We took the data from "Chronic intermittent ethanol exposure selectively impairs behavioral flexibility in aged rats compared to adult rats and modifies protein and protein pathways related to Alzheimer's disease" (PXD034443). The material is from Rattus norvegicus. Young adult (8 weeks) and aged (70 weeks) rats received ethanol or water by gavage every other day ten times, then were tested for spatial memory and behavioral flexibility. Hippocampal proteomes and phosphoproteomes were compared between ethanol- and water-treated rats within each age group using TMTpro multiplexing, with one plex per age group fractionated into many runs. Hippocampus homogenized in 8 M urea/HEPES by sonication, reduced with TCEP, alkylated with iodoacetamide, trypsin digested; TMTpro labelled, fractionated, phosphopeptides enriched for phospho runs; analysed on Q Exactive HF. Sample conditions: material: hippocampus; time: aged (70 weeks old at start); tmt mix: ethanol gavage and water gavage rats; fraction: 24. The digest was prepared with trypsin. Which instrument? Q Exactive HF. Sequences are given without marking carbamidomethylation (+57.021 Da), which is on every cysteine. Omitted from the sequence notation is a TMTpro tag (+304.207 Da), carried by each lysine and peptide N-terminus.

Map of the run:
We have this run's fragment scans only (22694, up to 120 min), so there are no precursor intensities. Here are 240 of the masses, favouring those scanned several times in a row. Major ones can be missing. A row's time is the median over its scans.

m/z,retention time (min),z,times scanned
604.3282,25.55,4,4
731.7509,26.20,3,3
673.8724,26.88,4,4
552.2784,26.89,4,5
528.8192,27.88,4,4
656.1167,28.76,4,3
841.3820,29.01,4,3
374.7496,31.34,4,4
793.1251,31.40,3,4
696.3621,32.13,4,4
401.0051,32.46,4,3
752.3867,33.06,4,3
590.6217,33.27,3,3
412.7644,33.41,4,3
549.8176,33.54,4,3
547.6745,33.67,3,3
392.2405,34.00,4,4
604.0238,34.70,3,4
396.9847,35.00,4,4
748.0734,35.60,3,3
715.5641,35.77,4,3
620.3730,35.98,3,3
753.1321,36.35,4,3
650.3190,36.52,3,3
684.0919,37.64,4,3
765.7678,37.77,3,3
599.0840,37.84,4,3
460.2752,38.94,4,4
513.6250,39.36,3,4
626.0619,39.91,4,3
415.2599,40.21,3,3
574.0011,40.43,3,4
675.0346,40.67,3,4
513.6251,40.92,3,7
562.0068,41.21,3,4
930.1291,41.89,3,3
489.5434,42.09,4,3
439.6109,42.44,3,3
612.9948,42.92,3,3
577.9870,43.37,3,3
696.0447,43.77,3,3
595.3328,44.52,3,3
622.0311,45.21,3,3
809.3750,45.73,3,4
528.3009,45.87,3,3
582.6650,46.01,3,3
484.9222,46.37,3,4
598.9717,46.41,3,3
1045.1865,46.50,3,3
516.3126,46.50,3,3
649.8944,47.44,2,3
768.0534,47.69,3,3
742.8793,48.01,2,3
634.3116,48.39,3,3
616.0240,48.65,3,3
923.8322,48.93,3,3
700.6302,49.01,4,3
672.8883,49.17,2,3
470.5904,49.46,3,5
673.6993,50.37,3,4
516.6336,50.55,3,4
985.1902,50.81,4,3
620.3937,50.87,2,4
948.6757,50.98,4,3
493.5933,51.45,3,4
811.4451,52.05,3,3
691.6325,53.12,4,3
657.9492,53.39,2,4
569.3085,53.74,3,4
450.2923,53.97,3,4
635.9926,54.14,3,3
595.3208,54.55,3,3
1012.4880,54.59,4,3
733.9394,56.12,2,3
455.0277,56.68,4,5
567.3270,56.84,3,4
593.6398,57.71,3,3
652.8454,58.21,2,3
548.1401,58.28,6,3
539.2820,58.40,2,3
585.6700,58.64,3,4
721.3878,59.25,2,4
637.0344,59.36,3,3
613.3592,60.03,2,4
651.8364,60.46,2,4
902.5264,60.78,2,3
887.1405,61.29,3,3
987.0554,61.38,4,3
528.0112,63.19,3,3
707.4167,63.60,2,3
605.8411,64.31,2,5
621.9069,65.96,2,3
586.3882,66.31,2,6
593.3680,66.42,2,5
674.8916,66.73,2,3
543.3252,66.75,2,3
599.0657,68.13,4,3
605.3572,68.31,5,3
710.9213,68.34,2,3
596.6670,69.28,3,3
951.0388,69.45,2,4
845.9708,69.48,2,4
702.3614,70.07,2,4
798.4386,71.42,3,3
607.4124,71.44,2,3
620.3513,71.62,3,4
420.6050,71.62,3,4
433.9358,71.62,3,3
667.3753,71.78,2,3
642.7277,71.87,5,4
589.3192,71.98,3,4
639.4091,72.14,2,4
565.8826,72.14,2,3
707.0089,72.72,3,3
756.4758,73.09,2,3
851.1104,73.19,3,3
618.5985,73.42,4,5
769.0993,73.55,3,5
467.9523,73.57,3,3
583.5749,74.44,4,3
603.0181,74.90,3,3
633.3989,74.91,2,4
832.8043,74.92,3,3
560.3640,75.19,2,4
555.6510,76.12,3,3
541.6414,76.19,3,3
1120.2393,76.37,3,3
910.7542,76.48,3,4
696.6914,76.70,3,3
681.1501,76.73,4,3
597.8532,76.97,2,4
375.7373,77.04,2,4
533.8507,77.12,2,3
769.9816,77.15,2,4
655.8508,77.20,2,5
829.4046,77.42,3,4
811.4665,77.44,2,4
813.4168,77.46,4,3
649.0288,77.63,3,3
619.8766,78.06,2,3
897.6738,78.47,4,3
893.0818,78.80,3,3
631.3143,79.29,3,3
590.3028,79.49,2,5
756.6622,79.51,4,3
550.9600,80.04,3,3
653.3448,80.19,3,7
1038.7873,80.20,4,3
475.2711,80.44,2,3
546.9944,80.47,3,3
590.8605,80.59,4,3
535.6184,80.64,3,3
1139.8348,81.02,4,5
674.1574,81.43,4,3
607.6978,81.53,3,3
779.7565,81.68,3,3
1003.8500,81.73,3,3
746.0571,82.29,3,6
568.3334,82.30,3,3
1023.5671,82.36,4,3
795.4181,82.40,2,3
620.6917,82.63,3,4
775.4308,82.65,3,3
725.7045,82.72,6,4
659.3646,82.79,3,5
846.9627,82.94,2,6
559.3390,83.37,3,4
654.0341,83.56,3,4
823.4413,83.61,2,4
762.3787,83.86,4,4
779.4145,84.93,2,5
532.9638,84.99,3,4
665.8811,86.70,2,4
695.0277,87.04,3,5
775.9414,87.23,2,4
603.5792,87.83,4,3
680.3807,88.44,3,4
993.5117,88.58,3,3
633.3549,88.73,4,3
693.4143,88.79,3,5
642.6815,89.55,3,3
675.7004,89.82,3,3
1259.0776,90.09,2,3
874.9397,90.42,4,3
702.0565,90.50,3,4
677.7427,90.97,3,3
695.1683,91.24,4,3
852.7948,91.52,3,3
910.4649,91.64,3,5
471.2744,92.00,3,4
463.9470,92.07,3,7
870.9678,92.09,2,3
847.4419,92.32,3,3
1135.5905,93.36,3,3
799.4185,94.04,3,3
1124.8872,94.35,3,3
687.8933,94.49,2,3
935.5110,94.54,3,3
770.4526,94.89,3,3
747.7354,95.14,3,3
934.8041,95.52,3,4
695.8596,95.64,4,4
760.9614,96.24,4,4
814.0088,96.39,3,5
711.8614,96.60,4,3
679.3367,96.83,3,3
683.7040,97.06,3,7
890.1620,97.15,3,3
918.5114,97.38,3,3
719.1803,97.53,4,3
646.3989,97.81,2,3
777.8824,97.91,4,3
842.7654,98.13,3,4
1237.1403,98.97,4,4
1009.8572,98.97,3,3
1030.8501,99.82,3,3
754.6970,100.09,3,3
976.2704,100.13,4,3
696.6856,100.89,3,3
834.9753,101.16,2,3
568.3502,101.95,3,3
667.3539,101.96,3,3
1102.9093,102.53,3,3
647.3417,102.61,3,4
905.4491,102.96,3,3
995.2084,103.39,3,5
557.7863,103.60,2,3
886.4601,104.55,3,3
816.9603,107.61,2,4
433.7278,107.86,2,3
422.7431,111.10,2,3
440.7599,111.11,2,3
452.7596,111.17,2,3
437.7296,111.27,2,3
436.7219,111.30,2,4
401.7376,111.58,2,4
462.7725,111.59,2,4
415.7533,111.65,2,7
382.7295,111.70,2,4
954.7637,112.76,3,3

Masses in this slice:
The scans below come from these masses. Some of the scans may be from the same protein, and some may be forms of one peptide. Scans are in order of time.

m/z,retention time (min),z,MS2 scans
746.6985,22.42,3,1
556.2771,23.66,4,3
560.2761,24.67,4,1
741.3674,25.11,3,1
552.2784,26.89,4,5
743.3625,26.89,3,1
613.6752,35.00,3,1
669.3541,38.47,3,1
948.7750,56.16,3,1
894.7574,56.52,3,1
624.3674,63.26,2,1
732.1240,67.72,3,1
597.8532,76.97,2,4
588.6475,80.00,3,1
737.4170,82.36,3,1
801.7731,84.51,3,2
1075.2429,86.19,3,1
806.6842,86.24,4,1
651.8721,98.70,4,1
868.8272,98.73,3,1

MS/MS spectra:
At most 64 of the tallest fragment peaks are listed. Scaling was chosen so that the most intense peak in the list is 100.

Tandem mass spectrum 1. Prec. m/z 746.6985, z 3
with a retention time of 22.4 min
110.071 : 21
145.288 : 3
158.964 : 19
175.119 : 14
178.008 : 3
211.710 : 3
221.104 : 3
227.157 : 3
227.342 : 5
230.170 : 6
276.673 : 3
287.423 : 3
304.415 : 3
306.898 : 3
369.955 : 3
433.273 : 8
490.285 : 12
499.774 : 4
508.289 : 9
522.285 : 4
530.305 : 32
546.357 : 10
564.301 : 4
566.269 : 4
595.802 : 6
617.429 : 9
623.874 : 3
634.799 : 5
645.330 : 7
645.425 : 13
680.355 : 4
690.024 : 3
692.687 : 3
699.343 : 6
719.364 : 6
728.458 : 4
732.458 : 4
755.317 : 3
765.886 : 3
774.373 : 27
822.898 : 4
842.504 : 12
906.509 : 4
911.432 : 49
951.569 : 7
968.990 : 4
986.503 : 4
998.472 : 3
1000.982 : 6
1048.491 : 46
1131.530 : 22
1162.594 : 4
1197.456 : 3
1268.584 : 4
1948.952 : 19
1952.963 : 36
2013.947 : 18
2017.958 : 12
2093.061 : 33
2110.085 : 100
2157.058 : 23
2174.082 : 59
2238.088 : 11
Ranked matches:
1) QLVM(ox)NHM(ox)HHEDQQVR, 0.99
Marked peaks:
- 175.119: y1
- 530.305: y4
- 645.330: y5
- 774.373: y6
- 911.432: y7
- 1048.491: y8
- 433.273: b1
- 546.357: b2
- 645.425: b3
- 906.509: b5
- 522.285: b6^2
- 595.802: b7^2
- 1131.530: y9-CH4SO
- 1268.584: y10-CH4SO
- 728.458: b4-CH4SO
- 842.504: b5-CH4SO
- 617.429: a3
- 2238.088: p
- 110.071: Imm-H

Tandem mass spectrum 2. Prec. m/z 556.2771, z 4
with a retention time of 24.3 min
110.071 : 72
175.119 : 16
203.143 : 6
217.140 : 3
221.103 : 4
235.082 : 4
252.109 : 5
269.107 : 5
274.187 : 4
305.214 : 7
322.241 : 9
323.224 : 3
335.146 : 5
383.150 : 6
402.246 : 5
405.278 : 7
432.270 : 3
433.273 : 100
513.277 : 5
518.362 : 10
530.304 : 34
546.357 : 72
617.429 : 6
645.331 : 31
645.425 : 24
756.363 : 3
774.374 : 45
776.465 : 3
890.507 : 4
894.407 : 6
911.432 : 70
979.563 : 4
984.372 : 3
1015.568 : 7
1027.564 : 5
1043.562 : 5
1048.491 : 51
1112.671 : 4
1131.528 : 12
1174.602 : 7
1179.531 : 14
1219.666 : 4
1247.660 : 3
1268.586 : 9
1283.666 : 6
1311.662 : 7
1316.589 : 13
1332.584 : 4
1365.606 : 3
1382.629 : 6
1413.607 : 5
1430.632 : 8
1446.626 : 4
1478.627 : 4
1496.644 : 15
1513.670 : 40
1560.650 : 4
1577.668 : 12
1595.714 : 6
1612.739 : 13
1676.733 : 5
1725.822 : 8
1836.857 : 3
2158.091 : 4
Relative to scan 1, the neutral mass is about 15.99 Da lighter. Recurring here: that scan's b2, b3, y1, y4, y5, y6, y7 and y8.
Ranked matches:
1) QLVM(ox)NHMHHEDQQVR, 0.65
2) QLVMNHM(ox)HHEDQQVR, 0.25
3) QLVMNH(ox)MHHEDQQVR, 0.05
Marked peaks (top candidate):
- 175.119: y1
- 274.187: y2
- 402.246: y3
- 530.304: y4
- 645.331: y5
- 774.374: y6
- 911.432: y7
- 1048.491: y8
- 1179.531: y9
- 1316.589: y10
- 1430.632: y11
- 1577.668: y12
- 1676.733: y13
- 433.273: b1
- 546.357: b2
- 645.425: b3
- 1043.562: b6
- 1174.602: b7
- 1311.662: b8
- 513.277: y4-NH3
- 756.363: y6-H2O
- 894.407: y7-NH3
- 1413.607: y11-NH3
- 1513.670: y12-CH4SO
- 1560.650: y12-NH3
- 1612.739: y13-CH4SO
- 1725.822: y14-CH4SO
- 979.563: b6-CH4SO
- 1247.660: b8-CH4SO
- 405.278: a1
- 518.362: a2
- 617.429: a3
- 1015.568: a6
- 1283.666: a8
- 252.109: NH internal
- 269.107: HM internal
- 383.150: NHM internal
- 110.071: Imm-H
- 305.214: tag ion

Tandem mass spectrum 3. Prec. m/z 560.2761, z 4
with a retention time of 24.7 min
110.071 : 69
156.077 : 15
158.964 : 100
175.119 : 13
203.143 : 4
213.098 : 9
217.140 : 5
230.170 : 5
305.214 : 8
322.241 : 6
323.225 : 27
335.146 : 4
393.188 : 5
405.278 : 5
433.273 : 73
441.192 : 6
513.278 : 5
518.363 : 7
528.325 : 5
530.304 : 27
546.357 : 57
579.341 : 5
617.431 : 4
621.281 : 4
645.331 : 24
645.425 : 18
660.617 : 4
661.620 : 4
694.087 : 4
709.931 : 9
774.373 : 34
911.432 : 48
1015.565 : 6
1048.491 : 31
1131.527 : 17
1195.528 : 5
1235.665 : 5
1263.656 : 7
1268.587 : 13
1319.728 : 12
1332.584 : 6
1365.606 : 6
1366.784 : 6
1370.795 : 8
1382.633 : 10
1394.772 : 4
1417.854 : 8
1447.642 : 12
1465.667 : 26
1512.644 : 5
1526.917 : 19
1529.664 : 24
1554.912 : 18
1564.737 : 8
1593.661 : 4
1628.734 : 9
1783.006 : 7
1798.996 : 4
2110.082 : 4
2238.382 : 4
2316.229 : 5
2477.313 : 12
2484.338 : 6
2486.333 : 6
The same neutral mass as scan 1, at another charge, but 2 min later. Recurring here: that scan's b2, b3, y1, y4, y5, y6, y7 and y8.
Ranked matches:
1) QLVM(ox)NHM(ox)HHEDQQVR, 0.99
Marked peaks:
- 175.119: y1
- 530.304: y4
- 645.331: y5
- 774.373: y6
- 911.432: y7
- 1048.491: y8
- 1195.528: y9
- 1332.584: y10
- 1593.661: y12
- 433.273: b1
- 546.357: b2
- 645.425: b3
- 513.278: y4-NH3
- 1131.527: y9-CH4SO
- 1268.587: y10-CH4SO
- 1382.633: y11-CH4SO
- 1529.664: y12-CH4SO
- 1628.734: y13-CH4SO
- 1263.656: b8-CH4SO
- 405.278: a1
- 518.363: a2
- 617.431: a3
- 110.071: Imm-H
- 305.214: tag ion

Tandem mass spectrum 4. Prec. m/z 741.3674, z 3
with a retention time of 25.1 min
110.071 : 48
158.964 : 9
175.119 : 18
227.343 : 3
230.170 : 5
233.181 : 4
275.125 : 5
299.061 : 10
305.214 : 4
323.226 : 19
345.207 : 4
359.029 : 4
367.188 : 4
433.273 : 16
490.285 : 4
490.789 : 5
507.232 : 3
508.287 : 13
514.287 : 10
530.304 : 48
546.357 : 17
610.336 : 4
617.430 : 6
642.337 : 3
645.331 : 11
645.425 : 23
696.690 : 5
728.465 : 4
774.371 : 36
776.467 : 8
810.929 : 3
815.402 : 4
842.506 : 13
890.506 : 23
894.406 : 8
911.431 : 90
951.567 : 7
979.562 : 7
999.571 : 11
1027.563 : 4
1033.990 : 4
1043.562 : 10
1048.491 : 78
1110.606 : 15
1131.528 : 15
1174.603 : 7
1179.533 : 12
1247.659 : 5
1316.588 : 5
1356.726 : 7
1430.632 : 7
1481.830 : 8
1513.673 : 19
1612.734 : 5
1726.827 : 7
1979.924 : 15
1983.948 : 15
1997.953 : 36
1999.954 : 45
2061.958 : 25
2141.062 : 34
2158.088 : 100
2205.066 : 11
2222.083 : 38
Against scan 1, this peptide measures about 15.99 Da lighter. The peaks in common include scan 1's b2, b3, y1, y4, y5, y6, y7 and y8.
Ranked matches:
1) QLVM(ox)NHMHHEDQQVR, 0.60
2) QLVMNHM(ox)HHEDQQVR, 0.40
Marked peaks (top candidate):
- 175.119: y1
- 530.304: y4
- 645.331: y5
- 774.371: y6
- 911.431: y7
- 1048.491: y8
- 1179.533: y9
- 1316.588: y10
- 1430.632: y11
- 433.273: b1
- 546.357: b2
- 645.425: b3
- 1043.562: b6
- 1174.603: b7
- 894.406: y7-NH3
- 1513.673: y12-CH4SO
- 1612.734: y13-CH4SO
- 728.465: b4-CH4SO
- 842.506: b5-CH4SO
- 979.562: b6-CH4SO
- 1110.606: b7-CH4SO
- 1247.659: b8-CH4SO
- 617.430: a3
- 2222.083: p
- 275.125: HH internal
- 110.071: Imm-H
- 305.214: tag ion

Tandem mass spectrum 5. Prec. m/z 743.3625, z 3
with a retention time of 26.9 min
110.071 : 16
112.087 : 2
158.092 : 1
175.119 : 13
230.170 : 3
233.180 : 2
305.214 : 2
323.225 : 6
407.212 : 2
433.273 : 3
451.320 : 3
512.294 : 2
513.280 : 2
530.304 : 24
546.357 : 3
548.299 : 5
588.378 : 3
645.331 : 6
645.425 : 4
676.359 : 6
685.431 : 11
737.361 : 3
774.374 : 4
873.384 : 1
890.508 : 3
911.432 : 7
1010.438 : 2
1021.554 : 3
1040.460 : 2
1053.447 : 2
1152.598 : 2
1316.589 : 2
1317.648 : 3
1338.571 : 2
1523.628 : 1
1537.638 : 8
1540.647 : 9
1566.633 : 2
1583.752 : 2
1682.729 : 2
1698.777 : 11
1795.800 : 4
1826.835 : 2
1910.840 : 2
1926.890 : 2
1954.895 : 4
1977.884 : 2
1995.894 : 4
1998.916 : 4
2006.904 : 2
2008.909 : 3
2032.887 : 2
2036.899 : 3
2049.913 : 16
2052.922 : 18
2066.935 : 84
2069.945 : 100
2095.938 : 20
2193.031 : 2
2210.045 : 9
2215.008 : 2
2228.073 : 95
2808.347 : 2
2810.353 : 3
Ranked matches: no peptide assigned

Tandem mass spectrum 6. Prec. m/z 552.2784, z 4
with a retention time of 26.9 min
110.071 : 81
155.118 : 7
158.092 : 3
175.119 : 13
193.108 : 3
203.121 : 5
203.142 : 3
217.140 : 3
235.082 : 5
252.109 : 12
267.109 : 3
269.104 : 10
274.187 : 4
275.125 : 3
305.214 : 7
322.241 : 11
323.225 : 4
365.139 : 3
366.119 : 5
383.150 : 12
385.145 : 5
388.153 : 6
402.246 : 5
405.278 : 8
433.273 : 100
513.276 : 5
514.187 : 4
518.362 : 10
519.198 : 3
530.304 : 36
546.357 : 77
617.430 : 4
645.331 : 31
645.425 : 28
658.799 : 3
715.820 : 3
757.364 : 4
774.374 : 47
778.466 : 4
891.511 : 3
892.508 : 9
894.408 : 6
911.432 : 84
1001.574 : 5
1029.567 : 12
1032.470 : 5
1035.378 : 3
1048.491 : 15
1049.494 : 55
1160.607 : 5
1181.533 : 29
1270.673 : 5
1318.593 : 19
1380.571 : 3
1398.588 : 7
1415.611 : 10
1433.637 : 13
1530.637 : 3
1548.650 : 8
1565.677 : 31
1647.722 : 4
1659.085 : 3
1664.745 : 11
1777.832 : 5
Relative to scan 1, the neutral mass is about 31.99 Da lighter. Recurring here: that scan's b2, b3, y1, y4, y5, y6, y7 and y8.
Ranked matches:
1) QLVMNHMHHEDQQVR, 0.99
Marked peaks:
- 175.119: y1
- 274.187: y2
- 402.246: y3
- 530.304: y4
- 645.331: y5
- 774.374: y6
- 911.432: y7
- 1048.491: y8
- 658.799: y10^2
- 715.820: y11^2
- 433.273: b1
- 546.357: b2
- 645.425: b3
- 158.092: y1-NH3
- 513.276: y4-NH3
- 894.408: y7-NH3
- 405.278: a1
- 518.362: a2
- 617.430: a3
- 252.109: NH internal
- 267.109: HE internal
- 269.104: HM internal
- 275.125: HH internal
- 383.150: MNH internal
- 514.187: MNHM internal
- 519.198: HHED internal
- 110.071: Imm-H
- 305.214: tag ion

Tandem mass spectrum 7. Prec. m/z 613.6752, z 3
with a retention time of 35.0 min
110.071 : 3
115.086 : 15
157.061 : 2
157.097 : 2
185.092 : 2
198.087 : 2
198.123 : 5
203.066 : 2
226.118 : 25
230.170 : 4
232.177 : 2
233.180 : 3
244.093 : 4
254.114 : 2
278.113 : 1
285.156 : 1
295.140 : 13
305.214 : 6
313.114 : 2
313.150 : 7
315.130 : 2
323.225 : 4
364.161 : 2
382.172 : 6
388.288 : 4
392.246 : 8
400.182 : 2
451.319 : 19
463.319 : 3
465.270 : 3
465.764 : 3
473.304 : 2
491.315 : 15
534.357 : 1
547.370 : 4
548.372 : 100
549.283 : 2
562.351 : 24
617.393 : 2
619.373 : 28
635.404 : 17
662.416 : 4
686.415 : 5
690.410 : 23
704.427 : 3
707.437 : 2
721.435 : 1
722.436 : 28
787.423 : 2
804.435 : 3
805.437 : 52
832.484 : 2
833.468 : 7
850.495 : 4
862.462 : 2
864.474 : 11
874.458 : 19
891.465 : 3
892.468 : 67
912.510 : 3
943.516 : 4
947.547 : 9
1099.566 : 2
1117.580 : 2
Ranked matches:
1) SVAGADSPQSSPK, 0.99
Marked peaks:
- 451.319: y1
- 548.372: y2
- 635.404: y3
- 722.436: y4
- 850.495: y5
- 947.547: y6
- 392.246: b1
- 491.315: b2
- 562.351: b3
- 619.373: b4
- 690.410: b5
- 805.437: b6
- 892.468: b7
- 1117.580: b9
- 617.393: y3-H2O
- 704.427: y4-H2O
- 832.484: y5-H2O
- 833.468: y5-NH3
- 465.270: y6-H2O^2
- 465.764: y6-NH3^2
- 473.304: b2-H2O
- 787.423: b6-H2O
- 874.458: b7-H2O
- 1099.566: b9-H2O
- 463.319: a2
- 534.357: a3
- 662.416: a5
- 864.474: a7
- 157.097: SP-CO internal
- 185.092: SP internal
- 198.123: PQ-CO internal
- 203.066: DS internal
- 226.118: PQ internal
- 244.093: GAD internal
- 295.140: SPQ-H2O internal
- 313.150: SPQ internal
- 315.130: AGAD internal
- 400.182: SPQS internal
- 305.214: tag ion

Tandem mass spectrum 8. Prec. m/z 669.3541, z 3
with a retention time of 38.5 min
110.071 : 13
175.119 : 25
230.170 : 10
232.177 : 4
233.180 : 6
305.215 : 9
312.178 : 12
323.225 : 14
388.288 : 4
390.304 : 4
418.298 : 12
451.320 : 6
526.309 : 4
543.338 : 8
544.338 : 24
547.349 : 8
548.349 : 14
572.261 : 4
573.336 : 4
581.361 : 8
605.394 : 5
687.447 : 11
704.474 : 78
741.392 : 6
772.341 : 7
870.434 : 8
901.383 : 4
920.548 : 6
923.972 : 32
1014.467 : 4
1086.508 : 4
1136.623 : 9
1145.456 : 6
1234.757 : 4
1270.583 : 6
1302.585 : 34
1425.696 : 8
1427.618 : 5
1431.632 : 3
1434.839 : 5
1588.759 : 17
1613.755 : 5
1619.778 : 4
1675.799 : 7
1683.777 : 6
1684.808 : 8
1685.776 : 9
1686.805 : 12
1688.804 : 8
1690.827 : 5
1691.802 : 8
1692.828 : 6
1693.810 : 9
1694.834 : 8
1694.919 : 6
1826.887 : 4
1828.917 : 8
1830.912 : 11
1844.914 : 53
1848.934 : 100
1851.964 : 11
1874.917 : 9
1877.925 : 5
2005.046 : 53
Ranked matches:
1) LYCESETDPKR, 0.99
Marked peaks:
- 175.119: y1
- 704.474: y3
- 920.548: y5
- 1136.623: y7
- 1425.696: y9
- 1588.759: y10
- 418.298: b1
- 581.361: b2
- 741.392: b3
- 870.434: b4
- 1086.508: b6
- 1302.585: b8
- 687.447: y3-NH3
- 390.304: a1
- 305.215: tag ion
Likely interfering peptide: KQQLEAEMEHR [z=3] - y2 312.178, y4 572.261, y6 772.341, y7 901.383, y8 1014.467, y10 1270.583

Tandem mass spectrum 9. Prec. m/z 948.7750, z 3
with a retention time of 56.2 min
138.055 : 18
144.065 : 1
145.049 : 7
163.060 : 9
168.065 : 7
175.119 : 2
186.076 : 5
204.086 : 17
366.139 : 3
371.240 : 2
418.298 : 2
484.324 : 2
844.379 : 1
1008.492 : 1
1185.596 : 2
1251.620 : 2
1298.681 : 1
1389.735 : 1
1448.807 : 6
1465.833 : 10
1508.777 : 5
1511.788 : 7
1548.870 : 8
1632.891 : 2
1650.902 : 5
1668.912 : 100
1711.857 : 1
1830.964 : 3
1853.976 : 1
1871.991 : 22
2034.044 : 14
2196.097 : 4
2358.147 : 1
Ranked matches:
1) IYN(HexNAc2Hex6)ASELPVR, 0.90
Marked peaks:
- 175.119: y1
- 371.240: y3
- 484.324: y4
- 418.298: b1
- 138.055: oxonium HexNAc fragment
- 144.065: oxonium HexNAc fragment
- 168.065: oxonium HexNAc-2H2O
- 186.076: oxonium HexNAc-H2O
- 204.086: oxonium HexNAc
- 366.139: oxonium HexHexNAc
- 1465.833: Y0
- 1668.912: Y1
- 1871.991: Y2
- 2034.044: Y3
- 2196.097: Y4
- 2358.147: Y5

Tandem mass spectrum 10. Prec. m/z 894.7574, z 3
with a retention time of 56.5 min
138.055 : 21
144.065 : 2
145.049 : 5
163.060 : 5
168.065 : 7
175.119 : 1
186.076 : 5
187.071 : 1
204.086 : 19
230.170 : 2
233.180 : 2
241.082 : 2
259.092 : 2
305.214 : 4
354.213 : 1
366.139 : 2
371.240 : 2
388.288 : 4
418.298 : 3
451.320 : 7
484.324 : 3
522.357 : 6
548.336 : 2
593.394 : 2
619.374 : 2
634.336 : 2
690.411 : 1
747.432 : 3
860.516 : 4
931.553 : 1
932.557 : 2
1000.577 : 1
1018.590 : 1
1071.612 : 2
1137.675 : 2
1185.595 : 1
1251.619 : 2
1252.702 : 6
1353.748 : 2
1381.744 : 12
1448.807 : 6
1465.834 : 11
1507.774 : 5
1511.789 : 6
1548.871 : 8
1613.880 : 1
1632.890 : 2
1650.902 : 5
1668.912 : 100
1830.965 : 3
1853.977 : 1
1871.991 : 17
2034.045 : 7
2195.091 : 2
Ranked matches:
1) IYN(HexNAc2Hex5)ASELPVR, 0.90
Marked peaks:
- 175.119: y1
- 371.240: y3
- 484.324: y4
- 418.298: b1
- 354.213: y3-NH3
- 138.055: oxonium HexNAc fragment
- 144.065: oxonium HexNAc fragment
- 168.065: oxonium HexNAc-2H2O
- 186.076: oxonium HexNAc-H2O
- 204.086: oxonium HexNAc
- 366.139: oxonium HexHexNAc
- 1465.834: Y0
- 1668.912: Y1
- 1871.991: Y2
- 2034.045: Y3
- 305.214: tag ion

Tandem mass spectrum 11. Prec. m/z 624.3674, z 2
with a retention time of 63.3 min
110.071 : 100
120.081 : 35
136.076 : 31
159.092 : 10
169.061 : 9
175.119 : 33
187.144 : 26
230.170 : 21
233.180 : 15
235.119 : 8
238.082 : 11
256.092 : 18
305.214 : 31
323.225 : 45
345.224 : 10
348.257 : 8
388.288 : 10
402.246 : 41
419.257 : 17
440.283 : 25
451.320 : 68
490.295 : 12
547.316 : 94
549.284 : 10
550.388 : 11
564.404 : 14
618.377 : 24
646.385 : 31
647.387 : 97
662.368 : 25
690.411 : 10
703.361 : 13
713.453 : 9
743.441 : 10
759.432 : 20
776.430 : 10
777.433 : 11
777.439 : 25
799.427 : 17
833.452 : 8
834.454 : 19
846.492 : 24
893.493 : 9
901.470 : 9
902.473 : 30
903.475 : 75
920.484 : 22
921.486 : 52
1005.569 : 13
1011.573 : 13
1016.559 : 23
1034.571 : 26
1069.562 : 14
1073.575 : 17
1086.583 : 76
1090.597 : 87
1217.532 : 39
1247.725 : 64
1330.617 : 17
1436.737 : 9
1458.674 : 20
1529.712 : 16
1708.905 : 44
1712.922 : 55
Ranked matches:
1) AELLDLNR, 0.90
Marked peaks:
- 175.119: y1
- 402.246: y3
- 743.441: y6
- 618.377: b3
- 846.492: b5
- 713.453: b4-H2O
- 348.257: a1
- 1247.725: p
- 305.214: tag ion

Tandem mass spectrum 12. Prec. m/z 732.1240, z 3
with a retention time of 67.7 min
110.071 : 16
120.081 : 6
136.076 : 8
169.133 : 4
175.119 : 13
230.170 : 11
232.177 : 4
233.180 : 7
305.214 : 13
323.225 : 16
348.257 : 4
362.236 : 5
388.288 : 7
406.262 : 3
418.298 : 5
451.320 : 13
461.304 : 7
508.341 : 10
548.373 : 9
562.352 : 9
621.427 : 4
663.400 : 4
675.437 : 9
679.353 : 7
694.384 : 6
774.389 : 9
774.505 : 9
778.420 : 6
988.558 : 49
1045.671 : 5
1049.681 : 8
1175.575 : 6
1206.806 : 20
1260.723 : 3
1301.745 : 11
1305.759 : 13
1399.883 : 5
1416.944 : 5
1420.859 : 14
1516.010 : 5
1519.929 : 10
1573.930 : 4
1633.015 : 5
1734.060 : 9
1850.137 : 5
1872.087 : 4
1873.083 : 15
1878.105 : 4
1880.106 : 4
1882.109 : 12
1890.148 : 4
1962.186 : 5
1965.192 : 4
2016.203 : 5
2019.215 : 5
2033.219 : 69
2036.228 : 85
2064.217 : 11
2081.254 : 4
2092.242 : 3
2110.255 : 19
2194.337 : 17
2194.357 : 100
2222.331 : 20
Ranked matches:
1) GVTIVKPIVYGNVAR, 0.99
Marked peaks:
- 175.119: y1
- 679.353: y6
- 778.420: y7
- 988.558: y9
- 1420.859: y10
- 1519.929: y11
- 1633.015: y12
- 1734.060: y13
- 362.236: b1
- 461.304: b2
- 562.352: b3
- 675.437: b4
- 774.505: b5
- 1206.806: b6
- 1416.944: b8
- 1516.010: b9
- 1850.137: b12
- 2194.357: p
- 136.076: Imm-Y
- 305.214: tag ion

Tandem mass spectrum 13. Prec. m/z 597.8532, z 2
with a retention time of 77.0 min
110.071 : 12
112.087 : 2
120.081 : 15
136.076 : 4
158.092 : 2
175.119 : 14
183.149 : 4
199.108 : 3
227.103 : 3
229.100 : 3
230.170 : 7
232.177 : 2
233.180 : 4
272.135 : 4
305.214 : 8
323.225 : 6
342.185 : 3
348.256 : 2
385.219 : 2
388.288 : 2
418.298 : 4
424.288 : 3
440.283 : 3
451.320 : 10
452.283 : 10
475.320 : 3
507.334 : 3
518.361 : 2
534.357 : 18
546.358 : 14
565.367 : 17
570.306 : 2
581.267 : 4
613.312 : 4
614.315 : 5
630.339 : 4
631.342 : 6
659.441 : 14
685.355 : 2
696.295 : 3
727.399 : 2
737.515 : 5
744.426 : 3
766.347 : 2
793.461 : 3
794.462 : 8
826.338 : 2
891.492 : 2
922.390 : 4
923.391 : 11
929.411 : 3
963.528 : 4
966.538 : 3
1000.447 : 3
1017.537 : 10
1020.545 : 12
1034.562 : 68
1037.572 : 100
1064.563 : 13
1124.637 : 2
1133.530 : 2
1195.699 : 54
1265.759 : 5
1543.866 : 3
Ranked matches:
1) FLPMLNR, 0.40
Marked peaks:
- 175.119: y1
- 630.339: y5
- 452.283: b1
- 565.367: b2
- 793.461: b4
- 158.092: y1-NH3
- 272.135: y2-NH3
- 385.219: y3-NH3
- 613.312: y5-NH3
- 424.288: a1
- 112.087: Imm-R-NH3
- 120.081: Imm-F
- 305.214: tag ion

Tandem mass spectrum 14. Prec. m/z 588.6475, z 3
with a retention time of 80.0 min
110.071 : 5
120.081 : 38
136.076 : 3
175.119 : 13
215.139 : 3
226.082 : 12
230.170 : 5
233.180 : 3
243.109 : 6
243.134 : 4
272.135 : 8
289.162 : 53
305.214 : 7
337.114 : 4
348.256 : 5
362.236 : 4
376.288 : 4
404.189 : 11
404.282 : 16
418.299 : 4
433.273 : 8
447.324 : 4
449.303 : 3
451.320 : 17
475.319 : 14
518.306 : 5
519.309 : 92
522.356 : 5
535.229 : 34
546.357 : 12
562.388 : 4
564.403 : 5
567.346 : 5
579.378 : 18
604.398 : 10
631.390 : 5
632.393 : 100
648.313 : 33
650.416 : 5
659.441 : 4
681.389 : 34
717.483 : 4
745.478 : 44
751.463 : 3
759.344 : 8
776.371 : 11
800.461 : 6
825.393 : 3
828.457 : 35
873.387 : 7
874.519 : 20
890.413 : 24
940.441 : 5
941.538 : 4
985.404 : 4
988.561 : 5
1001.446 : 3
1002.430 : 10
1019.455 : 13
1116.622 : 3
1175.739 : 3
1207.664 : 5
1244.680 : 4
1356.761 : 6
Ranked matches:
1) VDILENQLMDNR, 0.99
Marked peaks:
- 175.119: y1
- 289.162: y2
- 404.189: y3
- 535.229: y4
- 648.313: y5
- 776.371: y6
- 890.413: y7
- 1019.455: y8
- 404.282: b1
- 519.309: b2
- 632.393: b3
- 745.478: b4
- 874.519: b5
- 988.561: b6
- 1116.622: b7
- 272.135: y2-NH3
- 759.344: y6-NH3
- 873.387: y7-NH3
- 1001.446: y8-H2O
- 1002.430: y8-NH3
- 376.288: a1
- 604.398: a3
- 717.483: a4
- 215.139: LE-CO internal
- 243.109: NQ internal
- 243.134: LE internal
- 305.214: tag ion

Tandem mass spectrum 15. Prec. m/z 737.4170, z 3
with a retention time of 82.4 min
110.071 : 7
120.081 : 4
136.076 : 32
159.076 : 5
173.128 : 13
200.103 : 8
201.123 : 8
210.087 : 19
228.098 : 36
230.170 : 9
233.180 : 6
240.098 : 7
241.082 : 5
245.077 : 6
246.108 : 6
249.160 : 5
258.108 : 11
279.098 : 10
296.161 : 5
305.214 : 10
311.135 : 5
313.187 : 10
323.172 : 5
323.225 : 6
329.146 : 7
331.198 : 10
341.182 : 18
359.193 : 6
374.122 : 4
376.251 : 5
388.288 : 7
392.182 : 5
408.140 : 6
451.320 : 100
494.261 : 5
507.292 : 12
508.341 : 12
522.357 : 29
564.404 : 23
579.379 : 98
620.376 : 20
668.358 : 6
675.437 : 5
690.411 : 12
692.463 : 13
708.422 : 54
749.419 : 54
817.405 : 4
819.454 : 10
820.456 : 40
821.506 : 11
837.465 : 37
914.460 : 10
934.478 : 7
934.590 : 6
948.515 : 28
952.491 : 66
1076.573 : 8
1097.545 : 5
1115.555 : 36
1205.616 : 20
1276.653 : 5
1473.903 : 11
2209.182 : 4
Ranked matches:
1) AMLEAQQEALEQLK, 0.99
Marked peaks:
- 451.320: y1
- 564.404: y2
- 692.463: y3
- 821.506: y4
- 934.590: y5
- 376.251: b1
- 507.292: b2
- 620.376: b3
- 749.419: b4
- 820.456: b5
- 948.515: b6
- 1076.573: b7
- 1205.616: b8
- 1276.653: b9
- 675.437: y3-NH3
- 311.135: EAQ-H2O internal
- 329.146: EAQ internal
- 305.214: tag ion

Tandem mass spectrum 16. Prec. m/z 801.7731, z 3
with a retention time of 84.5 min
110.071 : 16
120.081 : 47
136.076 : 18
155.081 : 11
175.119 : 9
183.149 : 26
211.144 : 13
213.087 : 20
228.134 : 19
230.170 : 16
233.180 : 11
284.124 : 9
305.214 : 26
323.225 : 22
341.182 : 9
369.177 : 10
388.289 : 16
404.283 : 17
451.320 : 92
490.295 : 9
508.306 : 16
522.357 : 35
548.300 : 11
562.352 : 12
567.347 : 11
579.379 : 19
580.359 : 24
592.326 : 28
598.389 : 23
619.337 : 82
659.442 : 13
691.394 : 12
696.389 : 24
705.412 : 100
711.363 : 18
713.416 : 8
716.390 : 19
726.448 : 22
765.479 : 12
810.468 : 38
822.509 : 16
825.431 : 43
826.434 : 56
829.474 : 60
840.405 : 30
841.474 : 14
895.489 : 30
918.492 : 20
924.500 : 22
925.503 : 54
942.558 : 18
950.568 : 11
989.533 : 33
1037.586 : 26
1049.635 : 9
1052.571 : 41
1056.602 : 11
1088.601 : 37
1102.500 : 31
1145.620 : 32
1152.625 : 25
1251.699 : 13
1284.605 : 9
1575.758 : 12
Ranked matches:
1) VYEEVLNVTPNDGFAK, 0.98
Marked peaks:
- 451.320: y1
- 522.357: y2
- 726.448: y4
- 841.474: y5
- 1052.571: y7
- 404.283: b1
- 567.347: b2
- 696.389: b3
- 825.431: b4
- 924.500: b5
- 1037.586: b6
- 120.081: Imm-F
- 136.076: Imm-Y
- 305.214: tag ion

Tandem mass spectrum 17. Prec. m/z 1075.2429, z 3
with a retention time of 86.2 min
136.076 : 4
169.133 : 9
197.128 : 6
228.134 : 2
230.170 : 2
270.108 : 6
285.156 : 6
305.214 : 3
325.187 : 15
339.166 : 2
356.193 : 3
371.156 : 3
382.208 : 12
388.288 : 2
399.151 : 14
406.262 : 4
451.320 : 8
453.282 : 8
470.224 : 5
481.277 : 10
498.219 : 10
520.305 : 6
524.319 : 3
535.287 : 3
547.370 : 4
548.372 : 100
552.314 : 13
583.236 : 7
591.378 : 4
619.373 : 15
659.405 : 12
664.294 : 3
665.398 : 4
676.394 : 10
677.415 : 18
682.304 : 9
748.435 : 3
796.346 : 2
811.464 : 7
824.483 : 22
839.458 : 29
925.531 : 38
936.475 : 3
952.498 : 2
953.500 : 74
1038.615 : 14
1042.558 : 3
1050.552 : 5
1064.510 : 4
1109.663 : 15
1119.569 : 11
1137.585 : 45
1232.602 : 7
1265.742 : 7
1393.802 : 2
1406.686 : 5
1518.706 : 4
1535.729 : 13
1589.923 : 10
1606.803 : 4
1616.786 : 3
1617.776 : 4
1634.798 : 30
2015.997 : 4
Ranked matches:
1) TNVGYNPSPGDEVPVQGVAITFEPK, 0.99
Marked peaks:
- 451.320: y1
- 548.372: y2
- 677.415: y3
- 824.483: y4
- 925.531: y5
- 1038.615: y6
- 1265.742: y9
- 1393.802: y10
- 1589.923: y12
- 406.262: b1
- 520.305: b2
- 619.373: b3
- 676.394: b4
- 839.458: b5
- 953.500: b6
- 1050.552: b7
- 1137.585: b8
- 1406.686: b11
- 1535.729: b12
- 1634.798: b13
- 2015.997: b17
- 659.405: y3-H2O
- 936.475: b6-NH3
- 1119.569: b8-H2O
- 1518.706: b12-NH3
- 1616.786: b13-H2O
- 1617.776: b13-NH3
- 591.378: a3
- 811.464: a5
- 1606.803: a13
- 169.133: VP-CO internal
- 197.128: VP internal
- 228.134: VQ internal
- 270.108: PGD internal
- 285.156: VQG internal
- 325.187: PVQ internal
- 339.166: PSPG internal
- 356.193: QGVA internal
- 382.208: PVQG internal
- 399.151: PGDE internal
- 481.277: PVQGV internal
- 498.219: PGDEV internal
- 552.314: PVQGVA internal
- 583.236: PSPGDE internal
- 136.076: Imm-Y
- 305.214: tag ion

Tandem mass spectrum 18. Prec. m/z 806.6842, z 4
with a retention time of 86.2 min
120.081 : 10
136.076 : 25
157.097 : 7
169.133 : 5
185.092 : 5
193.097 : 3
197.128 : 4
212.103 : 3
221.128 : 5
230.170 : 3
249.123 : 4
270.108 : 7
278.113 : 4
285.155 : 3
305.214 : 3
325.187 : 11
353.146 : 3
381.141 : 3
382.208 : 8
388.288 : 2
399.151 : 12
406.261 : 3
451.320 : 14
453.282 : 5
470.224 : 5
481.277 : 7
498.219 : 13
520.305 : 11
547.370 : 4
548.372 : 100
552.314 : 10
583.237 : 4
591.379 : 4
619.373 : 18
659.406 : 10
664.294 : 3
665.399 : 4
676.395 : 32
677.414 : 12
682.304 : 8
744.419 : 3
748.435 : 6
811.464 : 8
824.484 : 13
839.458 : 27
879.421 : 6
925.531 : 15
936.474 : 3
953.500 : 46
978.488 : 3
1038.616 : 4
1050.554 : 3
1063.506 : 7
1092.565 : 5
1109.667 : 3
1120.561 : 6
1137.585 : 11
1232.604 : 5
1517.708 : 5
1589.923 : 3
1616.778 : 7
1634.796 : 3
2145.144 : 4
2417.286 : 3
Same neutral mass as scan 17, at another charge and at about the same time. The peaks in common include scan 17's b13, y1, y2, y3, y4, y5, y6 and y12.
Ranked matches:
1) TNVGYNPSPGDEVPVQGVAITFEPK, 0.99
Marked peaks:
- 451.320: y1
- 548.372: y2
- 677.414: y3
- 824.484: y4
- 925.531: y5
- 1038.616: y6
- 1589.923: y12
- 406.261: b1
- 520.305: b2
- 619.373: b3
- 676.395: b4
- 839.458: b5
- 953.500: b6
- 1050.554: b7
- 1137.585: b8
- 1634.796: b13
- 659.406: y3-H2O
- 936.474: b6-NH3
- 1120.561: b8-NH3
- 1517.708: b12-H2O
- 1616.778: b13-H2O
- 591.379: a3
- 811.464: a5
- 157.097: VG internal
- 169.133: VP-CO internal
- 185.092: PS internal
- 197.128: VP internal
- 212.103: NP internal
- 221.128: TF-CO internal
- 249.123: TF internal
- 270.108: PGD internal
- 278.113: YN internal
- 285.155: VQG internal
- 325.187: PVQ internal
- 382.208: PVQG internal
- 399.151: PGDE internal
- 481.277: PVQGV internal
- 498.219: PGDEV internal
- 552.314: PVQGVA internal
- 583.237: PSPGDE internal
- 120.081: Imm-F
- 136.076: Imm-Y
- 305.214: tag ion

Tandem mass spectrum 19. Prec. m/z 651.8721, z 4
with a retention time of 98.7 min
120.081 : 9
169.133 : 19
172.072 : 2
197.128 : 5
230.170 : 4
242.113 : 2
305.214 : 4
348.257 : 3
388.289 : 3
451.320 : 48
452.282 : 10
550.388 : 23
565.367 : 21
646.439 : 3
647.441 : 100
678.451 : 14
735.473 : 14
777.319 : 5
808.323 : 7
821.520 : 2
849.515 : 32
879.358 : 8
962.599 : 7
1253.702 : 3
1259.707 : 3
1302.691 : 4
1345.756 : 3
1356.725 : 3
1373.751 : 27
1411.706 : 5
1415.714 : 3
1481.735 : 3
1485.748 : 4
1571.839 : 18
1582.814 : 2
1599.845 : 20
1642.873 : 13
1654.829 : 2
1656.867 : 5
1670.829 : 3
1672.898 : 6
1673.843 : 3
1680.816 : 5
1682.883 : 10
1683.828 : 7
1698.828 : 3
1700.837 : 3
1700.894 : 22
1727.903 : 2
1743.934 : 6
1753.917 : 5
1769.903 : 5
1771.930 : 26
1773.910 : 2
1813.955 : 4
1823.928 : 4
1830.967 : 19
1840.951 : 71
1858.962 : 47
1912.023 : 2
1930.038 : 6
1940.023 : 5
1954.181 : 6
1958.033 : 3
Ranked matches: unidentified

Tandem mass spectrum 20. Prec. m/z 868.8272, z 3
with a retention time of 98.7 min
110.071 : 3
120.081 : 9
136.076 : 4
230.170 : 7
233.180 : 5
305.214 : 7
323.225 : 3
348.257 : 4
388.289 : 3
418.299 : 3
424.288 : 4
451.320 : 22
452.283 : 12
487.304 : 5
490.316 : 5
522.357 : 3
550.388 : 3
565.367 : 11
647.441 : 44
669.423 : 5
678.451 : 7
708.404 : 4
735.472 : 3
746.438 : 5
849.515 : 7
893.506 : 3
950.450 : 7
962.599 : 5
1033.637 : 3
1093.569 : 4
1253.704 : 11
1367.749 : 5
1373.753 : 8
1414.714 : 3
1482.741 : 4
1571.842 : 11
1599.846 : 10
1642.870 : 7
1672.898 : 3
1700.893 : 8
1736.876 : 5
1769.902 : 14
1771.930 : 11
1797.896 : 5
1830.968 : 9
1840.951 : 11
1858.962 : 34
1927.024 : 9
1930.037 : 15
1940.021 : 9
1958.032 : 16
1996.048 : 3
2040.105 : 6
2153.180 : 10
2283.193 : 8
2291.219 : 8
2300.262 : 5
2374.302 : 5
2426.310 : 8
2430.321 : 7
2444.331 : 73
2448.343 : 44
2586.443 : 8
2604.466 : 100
Ranked matches:
1) FLLGNLAGFNPETASVPVK plus a sodium ion in place of a proton (+21.982 Da), site not determined, 0.90
Marked peaks:
- 451.320: y1
- 550.388: y2
- 647.441: y3
- 1253.704: y9
- 1367.749: y10
- 1571.842: y12
- 1642.870: y13
- 1927.024: y16
- 2040.105: y17
- 2153.180: y18
- 452.283: b1
- 565.367: b2
- 678.451: b3
- 735.472: b4
- 849.515: b5
- 962.599: b6
- 1033.637: b7
- 1599.846: b12
- 1700.893: b13
- 1771.930: b14
- 1858.962: b15
- 1958.032: b16
- 1840.951: b15-H2O
- 1940.021: b16-H2O
- 424.288: a1
- 1672.898: a13
- 1830.968: a15
- 1930.037: a16
- 2604.466: p
- 120.081: Imm-F
- 305.214: tag ion

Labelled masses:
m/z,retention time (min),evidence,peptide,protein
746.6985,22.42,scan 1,QLVM(ox)NHM(ox)HHEDQQVR,Atp6v1h
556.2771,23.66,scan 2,QLVM(ox)NHMHHEDQQVR (site uncertain),Atp6v1h
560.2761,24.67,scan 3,QLVM(ox)NHM(ox)HHEDQQVR,Atp6v1h
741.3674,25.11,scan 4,QLVM(ox)NHMHHEDQQVR (site uncertain),Atp6v1h
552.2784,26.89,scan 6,QLVMNHMHHEDQQVR,Atp6v1h
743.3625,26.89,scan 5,no label,-
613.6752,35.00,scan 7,SVAGADSPQSSPK,Iars2
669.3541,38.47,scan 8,LYCESETDPKR,Iars2
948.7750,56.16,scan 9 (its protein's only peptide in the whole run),IYN(HexNAc2Hex6)ASELPVR,Pigs (rests on one peptide)
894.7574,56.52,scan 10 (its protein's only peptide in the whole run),IYN(HexNAc2Hex5)ASELPVR,Pigs (rests on one peptide)
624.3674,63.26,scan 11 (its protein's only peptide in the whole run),AELLDLNR,Myorg (rests on one peptide)
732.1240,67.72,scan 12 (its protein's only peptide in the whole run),GVTIVKPIVYGNVAR,Yeats4 (rests on one peptide)
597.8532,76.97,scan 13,FLPMLNR (only a guess),"Atp6v1h, if the peptide is right"
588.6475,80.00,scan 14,VDILENQLMDNR,Gstm7
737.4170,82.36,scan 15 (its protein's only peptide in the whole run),AMLEAQQEALEQLK,Mrpl40 (rests on one peptide)
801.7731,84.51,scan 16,VYEEVLNVTPNDGFAK,Asph
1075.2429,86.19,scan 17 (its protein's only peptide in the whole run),TNVGYNPSPGDEVPVQGVAITFEPK,Cacnb1 (rests on one peptide)
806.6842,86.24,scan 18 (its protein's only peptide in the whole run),TNVGYNPSPGDEVPVQGVAITFEPK,Cacnb1 (rests on one peptide)
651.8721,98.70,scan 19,no label,-
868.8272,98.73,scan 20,"FLLGNLAGFNPETASVPVK, carrying a sodium ion in place of a proton (+21.982 Da) at an undetermined site",Iars2

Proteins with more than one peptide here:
- Scans 7, 8 and 20: 3 peptides of Isoleucine--tRNA ligase, mitochondrial (Iars2, A0A0G2K261). These scans cover residues 44-56, 732-750 and 806-816 of its 986 residues.